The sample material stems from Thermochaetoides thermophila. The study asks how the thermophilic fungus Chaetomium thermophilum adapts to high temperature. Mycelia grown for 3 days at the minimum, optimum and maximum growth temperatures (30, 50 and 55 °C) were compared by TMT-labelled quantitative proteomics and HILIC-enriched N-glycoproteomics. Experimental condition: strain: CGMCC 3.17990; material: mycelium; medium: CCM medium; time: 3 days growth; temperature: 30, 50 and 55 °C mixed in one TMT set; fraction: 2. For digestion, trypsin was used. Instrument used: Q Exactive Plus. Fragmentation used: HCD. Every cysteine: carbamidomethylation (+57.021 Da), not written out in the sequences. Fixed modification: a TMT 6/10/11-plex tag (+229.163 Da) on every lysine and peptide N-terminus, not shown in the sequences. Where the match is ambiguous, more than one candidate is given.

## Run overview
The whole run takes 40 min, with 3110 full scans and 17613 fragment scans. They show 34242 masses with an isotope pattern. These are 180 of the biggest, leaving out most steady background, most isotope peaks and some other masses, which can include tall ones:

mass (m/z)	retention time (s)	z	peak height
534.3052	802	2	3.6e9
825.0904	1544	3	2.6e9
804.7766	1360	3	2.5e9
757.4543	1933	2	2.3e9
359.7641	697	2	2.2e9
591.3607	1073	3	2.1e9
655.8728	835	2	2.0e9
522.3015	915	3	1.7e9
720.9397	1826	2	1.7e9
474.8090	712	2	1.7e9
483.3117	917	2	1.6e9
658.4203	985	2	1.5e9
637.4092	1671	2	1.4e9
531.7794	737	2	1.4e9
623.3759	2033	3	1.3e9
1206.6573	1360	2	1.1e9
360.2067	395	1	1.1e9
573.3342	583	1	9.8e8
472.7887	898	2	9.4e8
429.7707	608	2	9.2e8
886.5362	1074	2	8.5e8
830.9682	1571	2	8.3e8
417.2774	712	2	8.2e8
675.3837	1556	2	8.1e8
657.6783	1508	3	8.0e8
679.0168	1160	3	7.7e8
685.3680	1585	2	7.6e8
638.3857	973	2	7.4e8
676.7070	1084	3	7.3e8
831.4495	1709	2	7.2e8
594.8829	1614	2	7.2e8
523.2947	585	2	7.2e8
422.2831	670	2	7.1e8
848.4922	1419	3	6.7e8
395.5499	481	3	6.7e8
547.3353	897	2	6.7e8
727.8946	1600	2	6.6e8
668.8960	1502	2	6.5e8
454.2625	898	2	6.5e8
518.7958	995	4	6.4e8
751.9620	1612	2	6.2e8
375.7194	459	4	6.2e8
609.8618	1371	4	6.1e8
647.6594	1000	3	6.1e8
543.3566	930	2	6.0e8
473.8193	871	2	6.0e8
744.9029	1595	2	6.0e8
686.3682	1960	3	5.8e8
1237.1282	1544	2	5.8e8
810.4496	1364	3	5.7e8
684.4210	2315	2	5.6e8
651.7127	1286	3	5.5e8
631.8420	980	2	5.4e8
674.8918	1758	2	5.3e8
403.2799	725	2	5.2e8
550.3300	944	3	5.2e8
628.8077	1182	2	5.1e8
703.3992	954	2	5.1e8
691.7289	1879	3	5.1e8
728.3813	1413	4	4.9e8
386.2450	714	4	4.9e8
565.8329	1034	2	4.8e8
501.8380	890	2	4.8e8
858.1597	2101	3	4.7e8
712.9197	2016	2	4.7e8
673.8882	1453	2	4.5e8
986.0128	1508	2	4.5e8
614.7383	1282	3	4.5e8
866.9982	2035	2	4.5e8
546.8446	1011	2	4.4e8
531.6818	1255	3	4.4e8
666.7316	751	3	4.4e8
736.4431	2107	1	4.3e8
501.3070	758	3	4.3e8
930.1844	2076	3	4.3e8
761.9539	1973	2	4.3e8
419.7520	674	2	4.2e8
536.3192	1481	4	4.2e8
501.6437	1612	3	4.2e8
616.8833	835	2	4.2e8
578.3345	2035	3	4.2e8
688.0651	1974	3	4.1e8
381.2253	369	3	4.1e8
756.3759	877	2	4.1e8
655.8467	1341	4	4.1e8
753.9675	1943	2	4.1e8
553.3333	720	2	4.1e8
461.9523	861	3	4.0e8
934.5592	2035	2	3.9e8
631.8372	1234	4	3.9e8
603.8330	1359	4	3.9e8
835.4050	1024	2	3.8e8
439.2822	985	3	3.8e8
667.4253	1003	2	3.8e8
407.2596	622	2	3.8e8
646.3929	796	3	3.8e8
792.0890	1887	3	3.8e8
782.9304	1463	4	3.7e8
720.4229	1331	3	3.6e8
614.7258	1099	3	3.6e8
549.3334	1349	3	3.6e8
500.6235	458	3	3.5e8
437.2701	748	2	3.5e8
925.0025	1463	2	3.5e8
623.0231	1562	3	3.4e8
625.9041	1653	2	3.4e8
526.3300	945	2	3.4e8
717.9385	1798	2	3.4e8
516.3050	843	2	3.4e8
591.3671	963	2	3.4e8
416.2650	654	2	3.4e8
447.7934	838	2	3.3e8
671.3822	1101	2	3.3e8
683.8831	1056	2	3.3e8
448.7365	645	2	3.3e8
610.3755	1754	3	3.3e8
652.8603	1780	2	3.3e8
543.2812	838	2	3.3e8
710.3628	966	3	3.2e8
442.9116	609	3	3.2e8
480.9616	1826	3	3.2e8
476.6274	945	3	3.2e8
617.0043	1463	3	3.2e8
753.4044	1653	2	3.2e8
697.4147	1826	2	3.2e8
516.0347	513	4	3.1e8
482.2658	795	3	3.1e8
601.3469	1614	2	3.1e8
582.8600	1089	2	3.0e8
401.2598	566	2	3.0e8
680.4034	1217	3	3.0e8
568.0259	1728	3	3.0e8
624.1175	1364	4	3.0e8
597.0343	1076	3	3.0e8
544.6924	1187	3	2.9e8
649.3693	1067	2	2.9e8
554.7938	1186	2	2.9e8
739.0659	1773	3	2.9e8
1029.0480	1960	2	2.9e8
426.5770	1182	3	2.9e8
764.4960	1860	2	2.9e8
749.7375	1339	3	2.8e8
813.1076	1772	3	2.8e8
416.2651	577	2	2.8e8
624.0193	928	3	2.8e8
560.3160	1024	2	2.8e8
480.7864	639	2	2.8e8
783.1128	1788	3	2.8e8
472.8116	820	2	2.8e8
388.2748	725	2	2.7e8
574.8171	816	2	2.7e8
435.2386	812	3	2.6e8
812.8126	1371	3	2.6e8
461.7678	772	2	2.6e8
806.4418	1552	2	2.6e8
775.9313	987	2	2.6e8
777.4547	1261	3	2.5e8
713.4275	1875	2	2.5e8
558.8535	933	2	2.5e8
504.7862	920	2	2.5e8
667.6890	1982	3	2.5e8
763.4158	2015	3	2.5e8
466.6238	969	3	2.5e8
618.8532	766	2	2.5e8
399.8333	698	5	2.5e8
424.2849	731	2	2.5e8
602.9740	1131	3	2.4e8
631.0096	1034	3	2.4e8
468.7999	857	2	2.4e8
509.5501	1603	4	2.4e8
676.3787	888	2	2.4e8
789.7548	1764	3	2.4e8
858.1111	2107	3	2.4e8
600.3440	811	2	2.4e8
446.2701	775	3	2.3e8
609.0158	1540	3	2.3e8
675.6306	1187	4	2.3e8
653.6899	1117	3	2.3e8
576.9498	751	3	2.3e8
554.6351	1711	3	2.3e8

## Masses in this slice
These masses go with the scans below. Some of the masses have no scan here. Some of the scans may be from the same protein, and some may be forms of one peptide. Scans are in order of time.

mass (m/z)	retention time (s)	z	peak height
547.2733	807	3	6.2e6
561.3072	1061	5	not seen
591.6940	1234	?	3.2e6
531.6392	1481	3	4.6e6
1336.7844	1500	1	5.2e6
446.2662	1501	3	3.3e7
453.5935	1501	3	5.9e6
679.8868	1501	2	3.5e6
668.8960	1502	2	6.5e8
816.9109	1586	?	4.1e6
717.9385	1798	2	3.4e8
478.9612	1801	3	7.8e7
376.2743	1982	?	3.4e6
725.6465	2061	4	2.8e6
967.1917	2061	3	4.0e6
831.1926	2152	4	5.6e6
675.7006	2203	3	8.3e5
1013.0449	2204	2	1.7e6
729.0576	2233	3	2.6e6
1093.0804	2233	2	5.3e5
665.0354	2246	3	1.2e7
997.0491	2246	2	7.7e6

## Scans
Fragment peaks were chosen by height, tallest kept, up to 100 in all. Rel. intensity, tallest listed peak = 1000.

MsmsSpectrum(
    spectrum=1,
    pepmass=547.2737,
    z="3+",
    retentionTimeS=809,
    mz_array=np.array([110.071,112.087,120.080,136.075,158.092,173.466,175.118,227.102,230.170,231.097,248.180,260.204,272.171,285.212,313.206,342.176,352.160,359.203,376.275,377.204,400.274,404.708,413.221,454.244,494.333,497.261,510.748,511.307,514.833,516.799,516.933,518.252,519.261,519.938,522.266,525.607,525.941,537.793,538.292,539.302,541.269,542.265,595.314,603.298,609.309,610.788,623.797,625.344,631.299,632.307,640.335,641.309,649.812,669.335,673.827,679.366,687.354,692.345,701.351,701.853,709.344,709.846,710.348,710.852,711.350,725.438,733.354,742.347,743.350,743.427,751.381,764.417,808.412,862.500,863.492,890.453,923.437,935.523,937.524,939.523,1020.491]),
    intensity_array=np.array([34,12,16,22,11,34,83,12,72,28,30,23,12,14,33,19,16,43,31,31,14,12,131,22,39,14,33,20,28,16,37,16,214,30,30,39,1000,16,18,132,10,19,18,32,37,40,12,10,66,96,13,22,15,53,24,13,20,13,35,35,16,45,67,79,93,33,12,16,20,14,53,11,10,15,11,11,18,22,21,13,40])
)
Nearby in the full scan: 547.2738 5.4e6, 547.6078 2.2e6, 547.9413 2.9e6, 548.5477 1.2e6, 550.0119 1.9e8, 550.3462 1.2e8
Assigned peaks:
| m/z | ion |
|---|---|
| 112.087 | Imm-R-NH3 |
| 120.080 | Imm-F |
| 136.075 | Imm-Y |
| 158.092 | y1-NH3 |
| 175.118 | y1 |
| 230.170 | cleaved tag |
| 342.176 | y3-NH3 |
| 359.203 | y3 |
| 377.204 | b1 |
| 404.708 | y6-NH3²⁺ |
| 413.221 | y6²⁺ |
| 510.748 | y8-NH3²⁺ |
| 519.261 | y8²⁺ |
| 522.266 | y4 |
| 525.941 | p-CH4SO³⁺ |
| 539.302 | b3-CH4SO |
| 541.269 | p-H2O³⁺ |
| 603.298 | b3 |
| 623.797 | y10-NH3²⁺ |
| 632.307 | y10²⁺ |
| 641.309 | b8²⁺ |
| 669.335 | y5 |
| 733.354 | b10²⁺ |
| 742.347 | internal-PEPDRF |
| 751.381 | b5-CH4SO |
| 808.412 | y6-NH3 |
| 923.437 | y7-NH3 |
| 1020.491 | y8-NH3 |
Peptide matches:
1. M[Oxidation]PEPDRFYPSR (prob. 99%)
Source protein: Uncharacterized protein (CTHT_0032450, G0S569, Chaetomium thermophilum)

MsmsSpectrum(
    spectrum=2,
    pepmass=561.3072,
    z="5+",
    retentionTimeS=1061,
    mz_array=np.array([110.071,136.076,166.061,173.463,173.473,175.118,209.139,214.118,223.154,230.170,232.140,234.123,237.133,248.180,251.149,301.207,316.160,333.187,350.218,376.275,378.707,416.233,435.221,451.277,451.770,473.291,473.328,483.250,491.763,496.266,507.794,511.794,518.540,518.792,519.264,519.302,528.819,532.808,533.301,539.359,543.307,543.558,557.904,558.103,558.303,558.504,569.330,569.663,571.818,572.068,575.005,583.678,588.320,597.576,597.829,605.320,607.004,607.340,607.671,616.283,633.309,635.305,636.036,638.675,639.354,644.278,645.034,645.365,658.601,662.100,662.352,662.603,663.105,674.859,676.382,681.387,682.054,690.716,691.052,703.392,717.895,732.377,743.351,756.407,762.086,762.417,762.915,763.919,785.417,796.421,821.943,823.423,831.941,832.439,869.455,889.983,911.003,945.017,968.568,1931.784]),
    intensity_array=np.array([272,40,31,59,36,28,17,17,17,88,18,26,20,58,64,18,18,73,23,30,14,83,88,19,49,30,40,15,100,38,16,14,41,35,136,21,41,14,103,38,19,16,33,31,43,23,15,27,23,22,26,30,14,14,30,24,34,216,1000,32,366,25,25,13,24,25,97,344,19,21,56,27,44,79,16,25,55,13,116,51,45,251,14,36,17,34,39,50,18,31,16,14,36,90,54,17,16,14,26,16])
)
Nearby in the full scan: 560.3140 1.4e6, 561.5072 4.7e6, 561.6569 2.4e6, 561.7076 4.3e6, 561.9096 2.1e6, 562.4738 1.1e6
Assigned peaks:
| m/z | ion |
|---|---|
| 110.071 | Imm-H |
| 136.076 | Imm-Y |
| 175.118 | y1 |
| 209.139 | internal-HV-CO |
| 214.118 | internal-VN |
| 223.154 | internal-IH-CO |
| 230.170 | cleaved tag |
| 232.140 | y2 |
| 237.133 | internal-HV |
| 251.149 | internal-IH |
| 301.207 | b1 |
| 316.160 | y3-NH3 |
| 333.187 | y3 |
| 350.218 | internal-IHV |
| 416.233 | b2 |
| 435.221 | y7²⁺ |
| 451.770 | b4²⁺ |
| 473.291 | internal-DK |
| 483.250 | y8-NH3²⁺ |
| 491.763 | y8²⁺ |
| 519.264 | y4 |
| 533.301 | b5²⁺ |
| 557.904 | p-NH3⁵⁺ |
| 558.103 | p-NH3⁵⁺ isotope |
| 558.303 | p-NH3⁵⁺ 2nd isotope |
| 558.504 | p-NH3⁵⁺ 3rd isotope |
| 569.330 | b9³⁺ |
| 569.663 | b9³⁺ isotope |
| 588.320 | internal-DKD |
| 607.671 | b10³⁺ |
| 616.283 | y5-NH3 |
| 633.309 | y5 |
| 645.365 | b11³⁺ |
| 674.859 | b8²⁺ |
| 691.052 | b12³⁺ |
| 732.377 | y6 |
| 756.407 | internal-PADKD |
| 762.086 | b14³⁺ |
| 762.417 | b14³⁺ isotope |
| 785.417 | y11²⁺ |
| 911.003 | b10²⁺ |
Peptide matches:
1. AN[Deamidated]EKYPADKDIHVNWTGR (prob. 99%)
Source protein: 6-phosphogluconate dehydrogenase, decarboxylating (CTHT_0060270, G0SEZ8, Chaetomium thermophilum)

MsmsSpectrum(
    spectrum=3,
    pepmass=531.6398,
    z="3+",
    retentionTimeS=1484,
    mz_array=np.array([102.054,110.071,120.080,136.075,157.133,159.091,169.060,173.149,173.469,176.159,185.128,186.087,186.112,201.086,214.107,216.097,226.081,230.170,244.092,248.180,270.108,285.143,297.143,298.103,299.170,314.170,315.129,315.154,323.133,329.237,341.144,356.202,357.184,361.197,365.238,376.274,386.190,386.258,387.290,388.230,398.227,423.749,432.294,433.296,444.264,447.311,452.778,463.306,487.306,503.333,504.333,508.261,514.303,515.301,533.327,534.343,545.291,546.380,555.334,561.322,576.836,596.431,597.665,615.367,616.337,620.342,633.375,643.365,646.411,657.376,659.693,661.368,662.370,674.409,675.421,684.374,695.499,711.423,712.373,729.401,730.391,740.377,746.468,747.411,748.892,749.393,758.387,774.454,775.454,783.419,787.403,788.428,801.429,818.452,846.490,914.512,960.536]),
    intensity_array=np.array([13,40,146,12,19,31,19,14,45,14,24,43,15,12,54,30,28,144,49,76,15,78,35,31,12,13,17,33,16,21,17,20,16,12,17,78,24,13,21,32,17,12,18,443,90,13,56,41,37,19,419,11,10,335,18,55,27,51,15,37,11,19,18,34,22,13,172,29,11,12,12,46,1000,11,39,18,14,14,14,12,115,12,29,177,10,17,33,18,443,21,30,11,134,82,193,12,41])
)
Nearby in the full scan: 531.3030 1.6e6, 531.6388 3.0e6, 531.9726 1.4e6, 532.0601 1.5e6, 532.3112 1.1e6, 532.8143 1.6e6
Assigned peaks: none
Peptide matches: no reliable match

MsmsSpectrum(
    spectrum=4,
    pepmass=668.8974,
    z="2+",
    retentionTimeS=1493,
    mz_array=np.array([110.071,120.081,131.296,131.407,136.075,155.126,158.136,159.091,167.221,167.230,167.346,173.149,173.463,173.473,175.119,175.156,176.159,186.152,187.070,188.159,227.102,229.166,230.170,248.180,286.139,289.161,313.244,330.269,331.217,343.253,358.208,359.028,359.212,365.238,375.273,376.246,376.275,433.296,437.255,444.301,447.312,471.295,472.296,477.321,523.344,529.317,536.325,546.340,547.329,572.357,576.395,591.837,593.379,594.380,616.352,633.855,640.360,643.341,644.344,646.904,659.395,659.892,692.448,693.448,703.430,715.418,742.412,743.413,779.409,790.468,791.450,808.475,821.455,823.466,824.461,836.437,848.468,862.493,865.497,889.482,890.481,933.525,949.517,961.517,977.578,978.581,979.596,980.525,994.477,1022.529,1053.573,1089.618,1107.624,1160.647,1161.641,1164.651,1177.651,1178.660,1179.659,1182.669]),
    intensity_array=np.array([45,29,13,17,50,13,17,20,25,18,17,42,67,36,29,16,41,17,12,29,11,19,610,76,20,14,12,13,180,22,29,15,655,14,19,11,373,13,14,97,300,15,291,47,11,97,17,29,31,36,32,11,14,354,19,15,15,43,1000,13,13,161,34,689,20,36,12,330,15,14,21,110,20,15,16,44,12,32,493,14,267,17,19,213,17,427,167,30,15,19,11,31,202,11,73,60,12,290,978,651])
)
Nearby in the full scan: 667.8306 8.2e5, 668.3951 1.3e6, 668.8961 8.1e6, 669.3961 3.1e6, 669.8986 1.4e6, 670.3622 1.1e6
Assigned peaks:
| m/z | ion |
|---|---|
| 120.081 | Imm-F |
| 230.170 | cleaved tag |
| 286.139 | internal-IGD |
| 331.217 | a1 |
| 359.212 | b1 |
| 376.275 | y1 |
| 444.301 | a2 |
| 447.312 | y2 |
| 472.296 | b2 |
| 529.317 | b3 |
| 594.380 | y3 |
| 616.352 | a4 |
| 644.344 | b4 |
| 659.892 | p-H2O²⁺ |
| 693.448 | y4 |
| 715.418 | a5 |
| 743.413 | b5 |
| 790.468 | y5-H2O |
| 791.450 | y5-NH3 |
| 808.475 | y5 |
| 848.468 | y6-NH3 |
| 865.497 | y6 |
| 890.481 | b6 |
| 933.525 | a7 |
| 961.517 | b7 |
| 978.581 | y7 |
Peptide matches:
1. EIGDVFAK (prob. 99%)
Source protein: 6-phosphogluconate dehydrogenase, decarboxylating (CTHT_0060270, G0SEZ8, Chaetomium thermophilum)

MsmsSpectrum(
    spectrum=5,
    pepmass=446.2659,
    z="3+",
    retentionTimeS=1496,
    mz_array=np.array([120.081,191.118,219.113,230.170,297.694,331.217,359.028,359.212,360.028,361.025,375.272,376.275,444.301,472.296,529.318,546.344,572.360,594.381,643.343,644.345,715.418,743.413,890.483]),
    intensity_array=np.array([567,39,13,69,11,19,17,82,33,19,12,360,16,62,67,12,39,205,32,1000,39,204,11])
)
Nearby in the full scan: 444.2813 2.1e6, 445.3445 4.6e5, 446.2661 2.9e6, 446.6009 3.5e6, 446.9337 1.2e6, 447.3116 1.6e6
The same neutral mass as scan 4, at another charge and at about the same time. Recurring here: scan 4's b1, b2, b3, b4, b5, b6, y1 and y3.
Assigned peaks:
| m/z | ion |
|---|---|
| 120.081 | Imm-F |
| 191.118 | internal-FA-CO |
| 219.113 | internal-FA |
| 230.170 | cleaved tag |
| 297.694 | y3²⁺ |
| 331.217 | a1 |
| 359.212 | b1 |
| 376.275 | y1 |
| 444.301 | a2 |
| 472.296 | b2 |
| 529.318 | b3 |
| 594.381 | y3 |
| 644.345 | b4 |
| 715.418 | a5 |
| 743.413 | b5 |
| 890.483 | b6 |
Peptide matches:
1. EIGDVFAK (prob. 99%)
Source protein: 6-phosphogluconate dehydrogenase, decarboxylating (CTHT_0060270, G0SEZ8, Chaetomium thermophilum)

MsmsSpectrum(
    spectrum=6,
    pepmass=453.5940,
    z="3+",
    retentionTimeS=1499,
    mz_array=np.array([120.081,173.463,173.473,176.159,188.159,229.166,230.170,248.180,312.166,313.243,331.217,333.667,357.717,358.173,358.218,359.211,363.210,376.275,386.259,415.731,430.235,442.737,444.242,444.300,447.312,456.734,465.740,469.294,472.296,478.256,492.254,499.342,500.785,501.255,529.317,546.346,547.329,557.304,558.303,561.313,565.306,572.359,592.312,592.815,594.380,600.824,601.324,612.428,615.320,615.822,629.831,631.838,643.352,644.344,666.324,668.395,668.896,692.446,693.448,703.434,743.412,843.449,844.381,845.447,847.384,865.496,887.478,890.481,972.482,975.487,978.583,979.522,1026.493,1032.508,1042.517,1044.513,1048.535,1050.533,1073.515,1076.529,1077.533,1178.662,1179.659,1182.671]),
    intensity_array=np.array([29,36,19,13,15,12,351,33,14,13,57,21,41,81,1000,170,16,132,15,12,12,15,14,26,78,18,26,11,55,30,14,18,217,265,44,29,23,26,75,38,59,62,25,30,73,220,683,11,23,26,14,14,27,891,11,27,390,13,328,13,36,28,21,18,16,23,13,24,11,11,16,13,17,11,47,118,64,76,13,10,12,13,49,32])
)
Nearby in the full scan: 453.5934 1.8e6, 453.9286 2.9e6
Compared with scan 4, the neutral mass is about 21.98 Da heavier. The peaks in common include that scan's b1, b2, b3, y1, y2, y3 and y4. Moved by the same mass: that scan's b4 to 666.324, y6 to 887.478.
Assigned peaks:
| m/z | ion |
|---|---|
| 120.081 | Imm-F |
| 230.170 | cleaved tag |
| 331.217 | a1 |
| 359.211 | b1 |
| 376.275 | y1 |
| 415.731 | y5²⁺ |
| 444.242 | y6²⁺ |
| 444.300 | a2 |
| 447.312 | y2 |
| 472.296 | b2 |
| 500.785 | y7²⁺ |
| 529.317 | b3 |
| 594.380 | y3 |
| 666.324 | b4 |
| 693.448 | y4 |
| 887.478 | y6 |
Peptide matches:
1. EIGDVFAK with a sodium ion in place of a proton (+21.982 Da) (unlocalised) (prob. 90%)
Source protein: 6-phosphogluconate dehydrogenase, decarboxylating (CTHT_0060270, G0SEZ8, Chaetomium thermophilum)

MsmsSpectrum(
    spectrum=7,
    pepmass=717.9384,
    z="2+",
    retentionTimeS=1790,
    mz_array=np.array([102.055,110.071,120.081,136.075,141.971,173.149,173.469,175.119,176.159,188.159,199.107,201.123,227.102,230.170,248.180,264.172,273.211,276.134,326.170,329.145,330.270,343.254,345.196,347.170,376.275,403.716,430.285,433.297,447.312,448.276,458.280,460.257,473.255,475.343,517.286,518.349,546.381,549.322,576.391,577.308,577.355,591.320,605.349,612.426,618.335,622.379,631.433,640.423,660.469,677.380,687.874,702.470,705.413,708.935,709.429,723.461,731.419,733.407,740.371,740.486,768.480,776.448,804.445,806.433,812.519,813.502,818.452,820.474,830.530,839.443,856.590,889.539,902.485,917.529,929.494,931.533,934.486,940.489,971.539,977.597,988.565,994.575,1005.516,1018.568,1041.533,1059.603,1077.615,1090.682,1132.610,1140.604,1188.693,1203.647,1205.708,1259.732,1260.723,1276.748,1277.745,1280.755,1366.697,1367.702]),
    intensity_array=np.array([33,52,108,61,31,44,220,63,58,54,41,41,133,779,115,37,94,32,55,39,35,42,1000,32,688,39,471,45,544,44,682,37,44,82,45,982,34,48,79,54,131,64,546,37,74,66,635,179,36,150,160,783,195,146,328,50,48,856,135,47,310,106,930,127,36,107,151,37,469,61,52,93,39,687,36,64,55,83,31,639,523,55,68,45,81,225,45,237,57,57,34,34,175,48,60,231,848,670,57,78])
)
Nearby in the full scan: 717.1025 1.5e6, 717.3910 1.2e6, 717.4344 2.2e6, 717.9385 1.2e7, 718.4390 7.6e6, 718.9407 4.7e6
Assigned peaks:
| m/z | ion |
|---|---|
| 120.081 | Imm-F |
| 230.170 | cleaved tag |
| 276.134 | internal-FQ |
| 345.196 | b1 |
| 347.170 | internal-FQA |
| 376.275 | y1 |
| 430.285 | a2 |
| 447.312 | y2 |
| 458.280 | b2 |
| 460.257 | internal-IFQA |
| 518.349 | y3 |
| 577.355 | a3 |
| 605.349 | b3 |
| 631.433 | y4 |
| 702.470 | y5 |
| 705.413 | a4 |
| 708.935 | p-H2O²⁺ |
| 709.429 | p-NH3²⁺ |
| 733.407 | b4 |
| 776.448 | a5 |
| 804.445 | b5 |
| 813.502 | y6-NH3 |
| 830.530 | y6 |
| 889.539 | a6 |
| 917.529 | b6 |
| 971.539 | b7-NH3 |
| 977.597 | y7 |
| 988.565 | b7 |
| 1059.603 | b8 |
| 1090.682 | y8 |
Peptide matches:
1. DIFQAIAAK (prob. 99%)
Source protein: 6-phosphogluconate dehydrogenase, decarboxylating (CTHT_0060270, G0SEZ8, Chaetomium thermophilum)

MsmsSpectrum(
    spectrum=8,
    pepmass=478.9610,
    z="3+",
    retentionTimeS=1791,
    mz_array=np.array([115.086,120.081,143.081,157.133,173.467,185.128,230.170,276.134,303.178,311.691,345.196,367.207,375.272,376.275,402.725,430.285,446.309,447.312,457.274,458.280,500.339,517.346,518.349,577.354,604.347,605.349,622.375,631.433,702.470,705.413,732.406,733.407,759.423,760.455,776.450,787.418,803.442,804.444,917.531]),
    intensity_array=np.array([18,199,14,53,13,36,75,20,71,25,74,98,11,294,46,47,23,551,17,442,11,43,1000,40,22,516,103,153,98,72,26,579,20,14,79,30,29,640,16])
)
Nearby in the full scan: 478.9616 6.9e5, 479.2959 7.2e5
The same neutral mass as scan 7, in a different charge state and at about the same time. Shared peaks include scan 7's b4, b5, b6, y1, y2, y3, y4 and y5.
Assigned peaks:
| m/z | ion |
|---|---|
| 115.086 | internal-AA-CO |
| 120.081 | Imm-F |
| 143.081 | internal-AA |
| 157.133 | internal-AI-CO |
| 185.128 | internal-AI |
| 230.170 | cleaved tag |
| 276.134 | internal-FQ |
| 345.196 | b1 |
| 376.275 | y1 |
| 430.285 | a2 |
| 447.312 | y2 |
| 458.280 | b2 |
| 500.339 | y3-H2O |
| 518.349 | y3 |
| 577.354 | a3 |
| 605.349 | b3 |
| 631.433 | y4 |
| 702.470 | y5 |
| 705.413 | a4 |
| 733.407 | b4 |
| 776.450 | a5 |
| 787.418 | b5-NH3 |
| 804.444 | b5 |
| 917.531 | b6 |
Peptide matches:
1. DIFQAIAAK (prob. 99%)
Source protein: 6-phosphogluconate dehydrogenase, decarboxylating (CTHT_0060270, G0SEZ8, Chaetomium thermophilum)

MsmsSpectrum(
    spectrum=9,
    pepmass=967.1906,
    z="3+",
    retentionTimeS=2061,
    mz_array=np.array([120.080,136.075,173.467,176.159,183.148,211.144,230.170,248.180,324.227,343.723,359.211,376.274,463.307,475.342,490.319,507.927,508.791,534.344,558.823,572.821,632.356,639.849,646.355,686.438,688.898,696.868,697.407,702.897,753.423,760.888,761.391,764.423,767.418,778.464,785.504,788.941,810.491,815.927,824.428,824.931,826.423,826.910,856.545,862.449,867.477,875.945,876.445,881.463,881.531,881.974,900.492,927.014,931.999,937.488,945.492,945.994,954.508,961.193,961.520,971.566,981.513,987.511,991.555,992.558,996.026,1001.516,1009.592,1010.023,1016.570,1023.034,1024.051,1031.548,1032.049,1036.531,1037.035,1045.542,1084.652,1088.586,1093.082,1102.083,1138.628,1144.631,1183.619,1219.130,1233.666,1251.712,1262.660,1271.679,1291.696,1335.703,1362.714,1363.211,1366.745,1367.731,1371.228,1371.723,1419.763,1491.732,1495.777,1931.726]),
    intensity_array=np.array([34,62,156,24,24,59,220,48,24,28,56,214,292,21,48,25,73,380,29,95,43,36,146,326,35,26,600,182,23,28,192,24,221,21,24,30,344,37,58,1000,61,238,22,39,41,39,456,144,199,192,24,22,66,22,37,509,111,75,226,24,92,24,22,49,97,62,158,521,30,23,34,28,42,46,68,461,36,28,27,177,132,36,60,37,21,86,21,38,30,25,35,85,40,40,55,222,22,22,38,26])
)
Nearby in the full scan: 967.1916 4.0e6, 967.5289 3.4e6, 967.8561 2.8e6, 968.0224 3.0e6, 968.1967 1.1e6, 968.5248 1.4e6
Assigned peaks:
| m/z | ion |
|---|---|
| 120.080 | Imm-F |
| 136.075 | Imm-Y |
| 230.170 | cleaved tag |
| 359.211 | b1 |
| 376.274 | y1 |
| 463.307 | y2 |
| 508.791 | b5²⁺ |
| 534.344 | y3 |
| 572.821 | b6²⁺ |
| 646.355 | b7²⁺ |
| 697.407 | y4 |
| 702.897 | b8²⁺ |
| 767.418 | b9²⁺ |
| 810.491 | y5 |
| 815.927 | b10-H2O²⁺ |
| 824.931 | b10²⁺ |
| 881.531 | y6 |
| 937.488 | b12-NH3²⁺ |
| 945.994 | b12²⁺ |
| 961.193 | p-H2O³⁺ |
| 961.520 | p-NH3³⁺ |
| 992.558 | y7-NH3 |
| 1001.516 | b13-NH3²⁺ |
| 1009.592 | y7 |
| 1010.023 | b13²⁺ |
| 1016.570 | b5 |
| 1036.531 | b14-H2O²⁺ |
| 1037.035 | b14-NH3²⁺ |
| 1045.542 | b14²⁺ |
| 1093.082 | b15-H2O²⁺ |
| 1102.083 | b15²⁺ |
| 1138.628 | y8 |
| 1144.631 | b6 |
| 1183.619 | b16²⁺ |
| 1219.130 | b17²⁺ |
| 1233.666 | y17-H2O²⁺ |
| 1251.712 | y9 |
| 1262.660 | b18²⁺ |
| 1291.696 | b7 |
| 1366.745 | y10 |
| 1495.777 | y11 |
Peptide matches:
1. EGNKEQFLEDLEQALYASK (prob. 99%)
Source protein: 6-phosphogluconate dehydrogenase, decarboxylating (CTHT_0060270, G0SEZ8, Chaetomium thermophilum)

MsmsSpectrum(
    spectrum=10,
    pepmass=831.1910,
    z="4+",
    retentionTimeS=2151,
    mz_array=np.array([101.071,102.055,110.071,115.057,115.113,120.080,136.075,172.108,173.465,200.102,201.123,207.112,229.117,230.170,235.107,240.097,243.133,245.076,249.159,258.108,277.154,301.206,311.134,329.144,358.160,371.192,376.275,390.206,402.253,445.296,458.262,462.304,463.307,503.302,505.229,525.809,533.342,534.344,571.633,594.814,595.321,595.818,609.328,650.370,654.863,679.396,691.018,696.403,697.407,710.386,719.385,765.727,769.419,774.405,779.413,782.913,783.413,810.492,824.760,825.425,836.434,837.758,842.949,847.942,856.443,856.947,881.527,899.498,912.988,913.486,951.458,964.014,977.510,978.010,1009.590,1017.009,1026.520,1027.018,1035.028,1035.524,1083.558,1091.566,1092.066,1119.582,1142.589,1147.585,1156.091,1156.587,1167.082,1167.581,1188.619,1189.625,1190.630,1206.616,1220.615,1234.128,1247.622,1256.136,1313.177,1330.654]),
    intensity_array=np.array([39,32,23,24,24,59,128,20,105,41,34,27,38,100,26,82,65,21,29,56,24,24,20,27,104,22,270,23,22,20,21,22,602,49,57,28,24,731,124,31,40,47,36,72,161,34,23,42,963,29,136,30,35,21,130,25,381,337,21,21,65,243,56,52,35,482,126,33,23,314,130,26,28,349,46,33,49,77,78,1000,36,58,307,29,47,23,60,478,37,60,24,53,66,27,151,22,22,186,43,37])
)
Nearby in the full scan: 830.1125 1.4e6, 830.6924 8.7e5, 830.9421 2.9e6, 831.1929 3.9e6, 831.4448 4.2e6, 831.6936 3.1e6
Assigned peaks:
| m/z | ion |
|---|---|
| 101.071 | Imm-Q |
| 102.055 | Imm-E |
| 120.080 | Imm-F |
| 136.075 | Imm-Y |
| 172.108 | internal-QA-CO |
| 200.102 | internal-QA |
| 201.123 | internal-DL-CO |
| 207.112 | internal-YA-CO |
| 229.117 | internal-DL |
| 230.170 | cleaved tag |
| 235.107 | internal-YA |
| 240.097 | internal-EQ-H2O |
| 243.133 | internal-LE |
| 245.076 | internal-ED |
| 249.159 | internal-LY-CO |
| 258.108 | internal-EQ |
| 277.154 | internal-LY |
| 301.206 | b1 |
| 311.134 | internal-EQA-H2O |
| 329.144 | internal-EQA |
| 358.160 | internal-LED |
| 371.192 | internal-LEQ |
| 376.275 | y1 |
| 402.253 | b2 |
| 445.296 | y2-H2O |
| 463.307 | y2 |
| 503.302 | b3 |
| 505.229 | internal-FLED |
| 534.344 | y3 |
| 650.370 | b4 |
| 654.863 | b8²⁺ |
| 679.396 | y4-H2O |
| 697.407 | y4 |
| 719.385 | b9²⁺ |
| 774.405 | b10-H2O²⁺ |
| 779.413 | b5 |
| 783.413 | b10²⁺ |
| 810.492 | y5 |
| 836.434 | b6 |
| 847.942 | b11-H2O²⁺ |
| 856.947 | b11²⁺ |
| 881.527 | y6 |
| 913.486 | b12²⁺ |
| 951.458 | b7 |
| 978.010 | b13²⁺ |
| 1009.590 | y7 |
| 1026.520 | b14-H2O²⁺ |
| 1027.018 | b14-NH3²⁺ |
| 1035.524 | b14²⁺ |
| 1083.558 | b15-NH3²⁺ |
| 1092.066 | b15²⁺ |
| 1147.585 | b16-H2O²⁺ |
| 1156.587 | b16²⁺ |
| 1220.615 | b17²⁺ |
| 1247.622 | b18-NH3²⁺ |
| 1256.136 | b18²⁺ |
Peptide matches:
1. ATTFEGN[Deamidated]KEQFLEDLEQALYASK via the M+1 peak (prob. 90%)
Source protein: 6-phosphogluconate dehydrogenase, decarboxylating (CTHT_0060270, G0SEZ8, Chaetomium thermophilum)

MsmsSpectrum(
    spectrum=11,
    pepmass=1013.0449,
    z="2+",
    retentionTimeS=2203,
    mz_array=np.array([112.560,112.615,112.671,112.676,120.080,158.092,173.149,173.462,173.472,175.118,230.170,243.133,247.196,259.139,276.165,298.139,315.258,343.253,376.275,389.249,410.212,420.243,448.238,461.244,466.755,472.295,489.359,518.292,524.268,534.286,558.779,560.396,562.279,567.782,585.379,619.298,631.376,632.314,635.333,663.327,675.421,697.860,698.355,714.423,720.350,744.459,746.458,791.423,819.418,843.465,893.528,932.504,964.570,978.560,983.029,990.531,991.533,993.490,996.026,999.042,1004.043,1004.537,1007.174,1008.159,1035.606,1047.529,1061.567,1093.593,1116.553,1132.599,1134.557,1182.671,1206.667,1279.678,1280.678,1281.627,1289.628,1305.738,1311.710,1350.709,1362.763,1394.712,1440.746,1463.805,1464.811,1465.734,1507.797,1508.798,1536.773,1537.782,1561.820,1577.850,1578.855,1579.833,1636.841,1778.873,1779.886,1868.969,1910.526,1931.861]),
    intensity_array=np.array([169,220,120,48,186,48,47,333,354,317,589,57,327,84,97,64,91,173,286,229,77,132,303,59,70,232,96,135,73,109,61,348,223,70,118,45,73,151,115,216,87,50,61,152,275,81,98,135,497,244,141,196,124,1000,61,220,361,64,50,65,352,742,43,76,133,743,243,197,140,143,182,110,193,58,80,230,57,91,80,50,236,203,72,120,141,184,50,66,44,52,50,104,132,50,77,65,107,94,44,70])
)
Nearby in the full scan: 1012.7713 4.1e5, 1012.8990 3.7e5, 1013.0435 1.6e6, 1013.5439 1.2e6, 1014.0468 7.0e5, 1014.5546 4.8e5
Assigned peaks:
| m/z | ion |
|---|---|
| 120.080 | Imm-F |
| 158.092 | y1-NH3 |
| 175.118 | y1 |
| 230.170 | cleaved tag |
| 243.133 | internal-IE |
| 259.139 | y2-NH3 |
| 276.165 | y2 |
| 389.249 | y3 |
| 420.243 | a1 |
| 448.238 | b1 |
| 518.292 | y4 |
| 534.286 | a2 |
| 562.279 | b2 |
| 631.376 | y5 |
| 635.333 | a3 |
| 663.327 | b3 |
| 720.350 | b4 |
| 744.459 | y6 |
| 791.423 | a5 |
| 819.418 | b5 |
| 932.504 | b6 |
| 978.560 | y8 |
| 1004.043 | p-H2O²⁺ |
| 1004.537 | p-NH3²⁺ |
| 1047.529 | b7 |
| 1093.593 | y9 |
| 1116.553 | b8-H2O |
| 1134.557 | b8 |
| 1206.667 | y10 |
| 1281.627 | b9 |
| 1305.738 | y11 |
| 1362.763 | y12 |
| 1394.712 | b10 |
| 1463.805 | y13 |
| 1464.811 | y13 isotope |
| 1507.797 | b11 |
| 1508.798 | b11 isotope |
| 1577.850 | y14 |
| 1578.855 | y14 isotope |
| 1636.841 | b12 |
Peptide matches:
1. W[Dioxidation]NTGVLDSFLIEITR (prob. 90%)
Source protein: 6-phosphogluconate dehydrogenase, decarboxylating (CTHT_0060270, G0SEZ8, Chaetomium thermophilum)

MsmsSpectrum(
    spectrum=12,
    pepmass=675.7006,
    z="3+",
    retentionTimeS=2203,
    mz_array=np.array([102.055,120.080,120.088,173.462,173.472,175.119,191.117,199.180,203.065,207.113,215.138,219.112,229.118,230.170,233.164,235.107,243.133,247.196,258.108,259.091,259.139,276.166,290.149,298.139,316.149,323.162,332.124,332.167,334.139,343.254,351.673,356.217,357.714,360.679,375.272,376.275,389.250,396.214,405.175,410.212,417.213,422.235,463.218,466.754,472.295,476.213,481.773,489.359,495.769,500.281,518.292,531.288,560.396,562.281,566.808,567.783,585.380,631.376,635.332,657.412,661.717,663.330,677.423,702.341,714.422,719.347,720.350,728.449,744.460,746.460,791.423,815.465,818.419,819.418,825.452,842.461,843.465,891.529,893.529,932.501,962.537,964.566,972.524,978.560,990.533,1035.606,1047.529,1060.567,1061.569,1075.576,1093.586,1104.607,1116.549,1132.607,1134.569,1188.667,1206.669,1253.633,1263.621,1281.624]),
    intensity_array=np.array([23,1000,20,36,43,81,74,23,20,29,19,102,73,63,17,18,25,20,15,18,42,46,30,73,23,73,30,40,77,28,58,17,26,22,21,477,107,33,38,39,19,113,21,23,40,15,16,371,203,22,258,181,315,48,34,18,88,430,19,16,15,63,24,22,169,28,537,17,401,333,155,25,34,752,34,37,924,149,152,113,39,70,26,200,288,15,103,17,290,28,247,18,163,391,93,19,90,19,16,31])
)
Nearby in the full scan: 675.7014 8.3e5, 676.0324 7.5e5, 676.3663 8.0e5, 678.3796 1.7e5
The same neutral mass as scan 11, at another charge and at about the same time. Recurring here: scan 11's y2, y3, y4, y5, y6, y8, y9 and y10.
Assigned peaks:
| m/z | ion |
|---|---|
| 102.055 | Imm-E |
| 120.080 | Imm-F |
| 175.119 | y1 |
| 203.065 | internal-DS |
| 207.113 | internal-SF-CO |
| 215.138 | internal-IT |
| 229.118 | internal-LD |
| 230.170 | cleaved tag |
| 235.107 | internal-SF |
| 243.133 | internal-IE |
| 259.139 | y2-NH3 |
| 276.166 | y2 |
| 298.139 | internal-LDS-H2O |
| 316.149 | internal-LDS |
| 356.217 | internal-LIE |
| 389.250 | y3 |
| 463.218 | internal-LDSF |
| 500.281 | y4-H2O |
| 518.292 | y4 |
| 562.281 | b2 |
| 631.376 | y5 |
| 635.332 | a3 |
| 663.330 | b3 |
| 702.341 | b4-H2O |
| 720.350 | b4 |
| 744.460 | y6 |
| 791.423 | a5 |
| 819.418 | b5 |
| 891.529 | y7 |
| 932.501 | b6 |
| 978.560 | y8 |
| 1047.529 | b7 |
| 1075.576 | y9-H2O |
| 1093.586 | y9 |
| 1116.549 | b8-H2O |
| 1134.569 | b8 |
| 1188.667 | y10-H2O |
| 1206.669 | y10 |
| 1253.633 | a9 |
| 1263.621 | b9-H2O |
| 1281.624 | b9 |
Peptide matches:
1. W[Dioxidation]NTGVLDSFLIEITR (prob. 90%)
Source protein: 6-phosphogluconate dehydrogenase, decarboxylating (CTHT_0060270, G0SEZ8, Chaetomium thermophilum)

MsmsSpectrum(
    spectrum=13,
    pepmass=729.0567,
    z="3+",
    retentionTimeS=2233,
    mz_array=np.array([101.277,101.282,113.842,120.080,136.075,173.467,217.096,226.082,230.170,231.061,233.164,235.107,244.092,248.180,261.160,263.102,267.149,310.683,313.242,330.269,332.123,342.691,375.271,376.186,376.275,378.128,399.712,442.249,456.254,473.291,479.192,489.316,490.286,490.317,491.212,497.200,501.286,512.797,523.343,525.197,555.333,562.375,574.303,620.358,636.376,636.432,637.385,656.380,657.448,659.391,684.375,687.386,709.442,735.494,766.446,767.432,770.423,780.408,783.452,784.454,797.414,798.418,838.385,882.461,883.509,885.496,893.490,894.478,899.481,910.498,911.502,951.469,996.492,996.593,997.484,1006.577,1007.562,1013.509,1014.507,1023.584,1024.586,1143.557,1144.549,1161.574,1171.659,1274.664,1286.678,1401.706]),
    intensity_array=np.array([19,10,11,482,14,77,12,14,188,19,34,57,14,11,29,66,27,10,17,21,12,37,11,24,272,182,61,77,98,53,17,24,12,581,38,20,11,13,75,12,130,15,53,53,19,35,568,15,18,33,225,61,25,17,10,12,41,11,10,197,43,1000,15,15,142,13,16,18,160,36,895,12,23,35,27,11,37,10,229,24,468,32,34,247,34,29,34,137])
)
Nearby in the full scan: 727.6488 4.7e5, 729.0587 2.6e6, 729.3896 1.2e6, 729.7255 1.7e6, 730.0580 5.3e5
Assigned peaks:
| m/z | ion |
|---|---|
| 120.080 | Imm-F |
| 226.082 | internal-EN-H2O |
| 230.170 | cleaved tag |
| 231.061 | internal-DD |
| 233.164 | internal-LF-CO |
| 235.107 | internal-FD-CO |
| 244.092 | internal-EN |
| 261.160 | internal-LF |
| 263.102 | internal-FD |
| 310.683 | y3-NH3²⁺ |
| 376.186 | internal-LFD |
| 376.275 | y1 |
| 378.128 | internal-FDD |
| 442.249 | b2 |
| 473.291 | y2-NH3 |
| 490.317 | y2 |
| 491.212 | internal-LFDD |
| 525.197 | internal-FDDF |
| 555.333 | b3 |
| 620.358 | y3-NH3 |
| 637.385 | y3 |
| 656.380 | a4 |
| 684.375 | b4 |
| 766.446 | y4-H2O |
| 767.432 | y4-NH3 |
| 770.423 | a5 |
| 780.408 | b5-H2O |
| 784.454 | y4 |
| 798.418 | b5 |
| 882.461 | y5-NH3 |
| 883.509 | a6 |
| 893.490 | b6-H2O |
| 894.478 | b6-NH3 |
| 899.481 | y5 |
| 911.502 | b6 |
| 996.492 | y6-H2O |
| 996.593 | a7 |
| 997.484 | y6-NH3 |
| 1006.577 | b7-H2O |
| 1007.562 | b7-NH3 |
| 1014.507 | y6 |
| 1024.586 | b7 |
| 1143.557 | y7-H2O |
| 1144.549 | y7-NH3 |
| 1161.574 | y7 |
| 1171.659 | b8 |
| 1274.664 | y8 |
| 1286.678 | b9 |
| 1401.706 | b10 |
Peptide matches:
1. PDLENLLFDDFFNK (prob. 99%)
Source protein: 6-phosphogluconate dehydrogenase, decarboxylating (CTHT_0060270, G0SEZ8, Chaetomium thermophilum)

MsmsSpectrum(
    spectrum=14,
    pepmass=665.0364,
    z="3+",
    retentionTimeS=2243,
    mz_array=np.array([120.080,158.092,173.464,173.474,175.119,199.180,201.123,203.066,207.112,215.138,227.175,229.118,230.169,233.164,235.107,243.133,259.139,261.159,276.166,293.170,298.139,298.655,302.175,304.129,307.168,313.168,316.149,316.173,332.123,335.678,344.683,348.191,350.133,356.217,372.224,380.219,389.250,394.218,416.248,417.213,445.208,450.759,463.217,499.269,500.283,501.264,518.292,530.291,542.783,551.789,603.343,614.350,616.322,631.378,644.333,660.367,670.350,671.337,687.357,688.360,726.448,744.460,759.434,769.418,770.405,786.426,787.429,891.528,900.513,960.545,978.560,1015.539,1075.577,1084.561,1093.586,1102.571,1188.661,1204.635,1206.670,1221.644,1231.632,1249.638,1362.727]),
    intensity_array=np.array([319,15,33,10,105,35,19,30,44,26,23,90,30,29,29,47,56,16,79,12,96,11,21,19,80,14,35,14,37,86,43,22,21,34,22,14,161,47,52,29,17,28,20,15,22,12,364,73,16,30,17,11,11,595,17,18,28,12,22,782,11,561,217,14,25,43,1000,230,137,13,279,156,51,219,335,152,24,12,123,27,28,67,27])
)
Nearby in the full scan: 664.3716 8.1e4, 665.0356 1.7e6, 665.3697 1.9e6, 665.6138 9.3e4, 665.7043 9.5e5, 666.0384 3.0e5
Relative to scan 11, this peptide measures about 31.99 Da lighter. Recurring here: that scan's y2, y3, y4, y5, y6, y8, y9 and y10. Shifted by that mass: that scan's b1 to 416.248, b2 to 530.291, b4 to 688.360, b5 to 787.429, b6 to 900.513.
Assigned peaks:
| m/z | ion |
|---|---|
| 120.080 | Imm-F |
| 158.092 | y1-NH3 |
| 175.119 | y1 |
| 199.180 | internal-LI-CO |
| 201.123 | internal-LD-CO |
| 203.066 | internal-DS |
| 207.112 | internal-SF-CO |
| 215.138 | internal-IT |
| 227.175 | internal-LI |
| 229.118 | internal-LD |
| 230.169 | cleaved tag |
| 233.164 | internal-FL-CO |
| 235.107 | internal-SF |
| 243.133 | internal-IE |
| 259.139 | y2-NH3 |
| 261.159 | internal-FL |
| 276.166 | y2 |
| 298.139 | internal-LDS-H2O |
| 316.149 | internal-LDS |
| 332.123 | internal-DSF-H2O |
| 348.191 | internal-SFL |
| 350.133 | internal-DSF |
| 356.217 | internal-LIE |
| 372.224 | y3-NH3 |
| 389.250 | y3 |
| 416.248 | b1 |
| 463.217 | internal-LDSF |
| 500.283 | y4-H2O |
| 501.264 | y4-NH3 |
| 518.292 | y4 |
| 530.291 | b2 |
| 603.343 | a3 |
| 614.350 | y5-NH3 |
| 631.378 | y5 |
| 660.367 | a4 |
| 670.350 | b4-H2O |
| 671.337 | b4-NH3 |
| 688.360 | b4 |
| 726.448 | y6-H2O |
| 744.460 | y6 |
| 759.434 | a5 |
| 769.418 | b5-H2O |
| 770.405 | b5-NH3 |
| 787.429 | b5 |
| 891.528 | y7 |
| 900.513 | b6 |
| 960.545 | y8-H2O |
| 978.560 | y8 |
| 1015.539 | b7 |
| 1075.577 | y9-H2O |
| 1084.561 | b8-H2O |
| 1093.586 | y9 |
| 1102.571 | b8 |
| 1188.661 | y10-H2O |
| 1206.670 | y10 |
| 1221.644 | a9 |
| 1231.632 | b9-H2O |
| 1249.638 | b9 |
| 1362.727 | b10 |
Peptide matches:
1. WNTGVLDSFLIEITR (prob. 99%)
Source protein: 6-phosphogluconate dehydrogenase, decarboxylating (CTHT_0060270, G0SEZ8, Chaetomium thermophilum)

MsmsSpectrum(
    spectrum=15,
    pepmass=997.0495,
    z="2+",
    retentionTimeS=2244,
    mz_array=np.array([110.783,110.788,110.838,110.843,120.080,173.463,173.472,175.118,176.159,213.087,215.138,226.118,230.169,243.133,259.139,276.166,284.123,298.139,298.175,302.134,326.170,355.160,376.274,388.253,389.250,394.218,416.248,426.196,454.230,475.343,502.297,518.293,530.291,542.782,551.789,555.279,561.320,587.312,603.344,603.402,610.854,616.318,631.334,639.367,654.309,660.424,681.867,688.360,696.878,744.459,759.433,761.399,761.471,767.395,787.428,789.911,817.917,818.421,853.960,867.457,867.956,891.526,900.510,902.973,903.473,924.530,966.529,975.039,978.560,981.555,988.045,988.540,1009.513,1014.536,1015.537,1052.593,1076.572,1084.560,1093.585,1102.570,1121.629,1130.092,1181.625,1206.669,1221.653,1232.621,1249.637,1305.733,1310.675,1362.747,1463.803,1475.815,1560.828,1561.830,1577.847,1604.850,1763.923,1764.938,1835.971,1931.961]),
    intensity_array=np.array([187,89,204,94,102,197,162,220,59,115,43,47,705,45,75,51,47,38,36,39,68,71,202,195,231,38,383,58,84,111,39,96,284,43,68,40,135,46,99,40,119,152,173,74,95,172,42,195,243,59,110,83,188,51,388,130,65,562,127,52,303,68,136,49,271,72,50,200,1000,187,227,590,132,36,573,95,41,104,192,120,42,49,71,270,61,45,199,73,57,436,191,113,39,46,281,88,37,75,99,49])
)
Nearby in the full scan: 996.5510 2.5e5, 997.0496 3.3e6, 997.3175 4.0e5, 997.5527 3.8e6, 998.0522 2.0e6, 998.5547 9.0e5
Same neutral mass as scan 14, in a different charge state and at about the same time. The peaks in common include that scan's y2, y3, y4, y6, y7, y8, y9 and y10.
Assigned peaks:
| m/z | ion |
|---|---|
| 120.080 | Imm-F |
| 175.118 | y1 |
| 215.138 | internal-IT |
| 230.169 | cleaved tag |
| 243.133 | internal-IE |
| 259.139 | y2-NH3 |
| 276.166 | y2 |
| 388.253 | a1 |
| 389.250 | y3 |
| 416.248 | b1 |
| 502.297 | a2 |
| 518.293 | y4 |
| 530.291 | b2 |
| 603.344 | a3 |
| 631.334 | b3 |
| 688.360 | b4 |
| 744.459 | y6 |
| 759.433 | a5 |
| 787.428 | b5 |
| 891.526 | y7 |
| 900.510 | b6 |
| 978.560 | y8 |
| 988.045 | p-H2O²⁺ |
| 988.540 | p-NH3²⁺ |
| 1015.537 | b7 |
| 1084.560 | b8-H2O |
| 1093.585 | y9 |
| 1102.570 | b8 |
| 1206.669 | y10 |
| 1232.621 | b9-NH3 |
| 1249.637 | b9 |
| 1305.733 | y11 |
| 1463.803 | y13 |
| 1475.815 | b11 |
| 1560.828 | y14-NH3 |
| 1561.830 | y14-NH3 isotope |
| 1577.847 | y14 |
| 1604.850 | b12 |
Peptide matches:
1. WNTGVLDSFLIEITR (prob. 99%)
Source protein: 6-phosphogluconate dehydrogenase, decarboxylating (CTHT_0060270, G0SEZ8, Chaetomium thermophilum)

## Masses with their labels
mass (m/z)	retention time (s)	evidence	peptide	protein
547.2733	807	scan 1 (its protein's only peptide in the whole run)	M[Oxidation]PEPDRFYPSR	Uncharacterized protein (G0S569) (rests on one peptide)
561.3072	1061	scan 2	AN[Deamidated]EKYPADKDIHVNWTGR	6-phosphogluconate dehydrogenase, decarboxylating (G0SEZ8)
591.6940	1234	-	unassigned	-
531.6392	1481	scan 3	unassigned	-
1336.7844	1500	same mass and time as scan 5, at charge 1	EIGDVFAK	6-phosphogluconate dehydrogenase, decarboxylating (G0SEZ8)
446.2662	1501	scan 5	EIGDVFAK	6-phosphogluconate dehydrogenase, decarboxylating (G0SEZ8)
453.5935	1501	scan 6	EIGDVFAK plus a sodium ion in place of a proton (+21.982 Da), site not determined	6-phosphogluconate dehydrogenase, decarboxylating (G0SEZ8)
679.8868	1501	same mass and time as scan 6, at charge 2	EIGDVFAK and a sodium ion in place of a proton (+21.982 Da), position not fixed by the fragments	6-phosphogluconate dehydrogenase, decarboxylating (G0SEZ8)
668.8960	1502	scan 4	EIGDVFAK	6-phosphogluconate dehydrogenase, decarboxylating (G0SEZ8)
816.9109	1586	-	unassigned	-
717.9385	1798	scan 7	DIFQAIAAK	6-phosphogluconate dehydrogenase, decarboxylating (G0SEZ8)
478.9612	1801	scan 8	DIFQAIAAK	6-phosphogluconate dehydrogenase, decarboxylating (G0SEZ8)
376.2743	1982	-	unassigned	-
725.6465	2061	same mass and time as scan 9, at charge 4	EGNKEQFLEDLEQALYASK	6-phosphogluconate dehydrogenase, decarboxylating (G0SEZ8)
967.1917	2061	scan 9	EGNKEQFLEDLEQALYASK	6-phosphogluconate dehydrogenase, decarboxylating (G0SEZ8)
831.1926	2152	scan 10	ATTFEGN[Deamidated]KEQFLEDLEQALYASK via the M+1 peak	6-phosphogluconate dehydrogenase, decarboxylating (G0SEZ8)
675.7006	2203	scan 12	W[Dioxidation]NTGVLDSFLIEITR	6-phosphogluconate dehydrogenase, decarboxylating (G0SEZ8)
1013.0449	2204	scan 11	W[Dioxidation]NTGVLDSFLIEITR	6-phosphogluconate dehydrogenase, decarboxylating (G0SEZ8)
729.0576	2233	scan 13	PDLENLLFDDFFNK	6-phosphogluconate dehydrogenase, decarboxylating (G0SEZ8)
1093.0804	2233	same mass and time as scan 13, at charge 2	PDLENLLFDDFFNK	6-phosphogluconate dehydrogenase, decarboxylating (G0SEZ8)
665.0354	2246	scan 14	WNTGVLDSFLIEITR	6-phosphogluconate dehydrogenase, decarboxylating (G0SEZ8)
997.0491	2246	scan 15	WNTGVLDSFLIEITR	6-phosphogluconate dehydrogenase, decarboxylating (G0SEZ8)

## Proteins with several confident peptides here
- Scans 2, 4, 5, 6, 7, 8, 9, 10, 11, 12, 13, 14 and 15: 7 peptides of 6-phosphogluconate dehydrogenase, decarboxylating (CTHT_0060270, G0SEZ8, Chaetomium thermophilum). These scans cover residues 193-201, 252-274, 347-369, 422-435 and 500-517 of its 528 residues.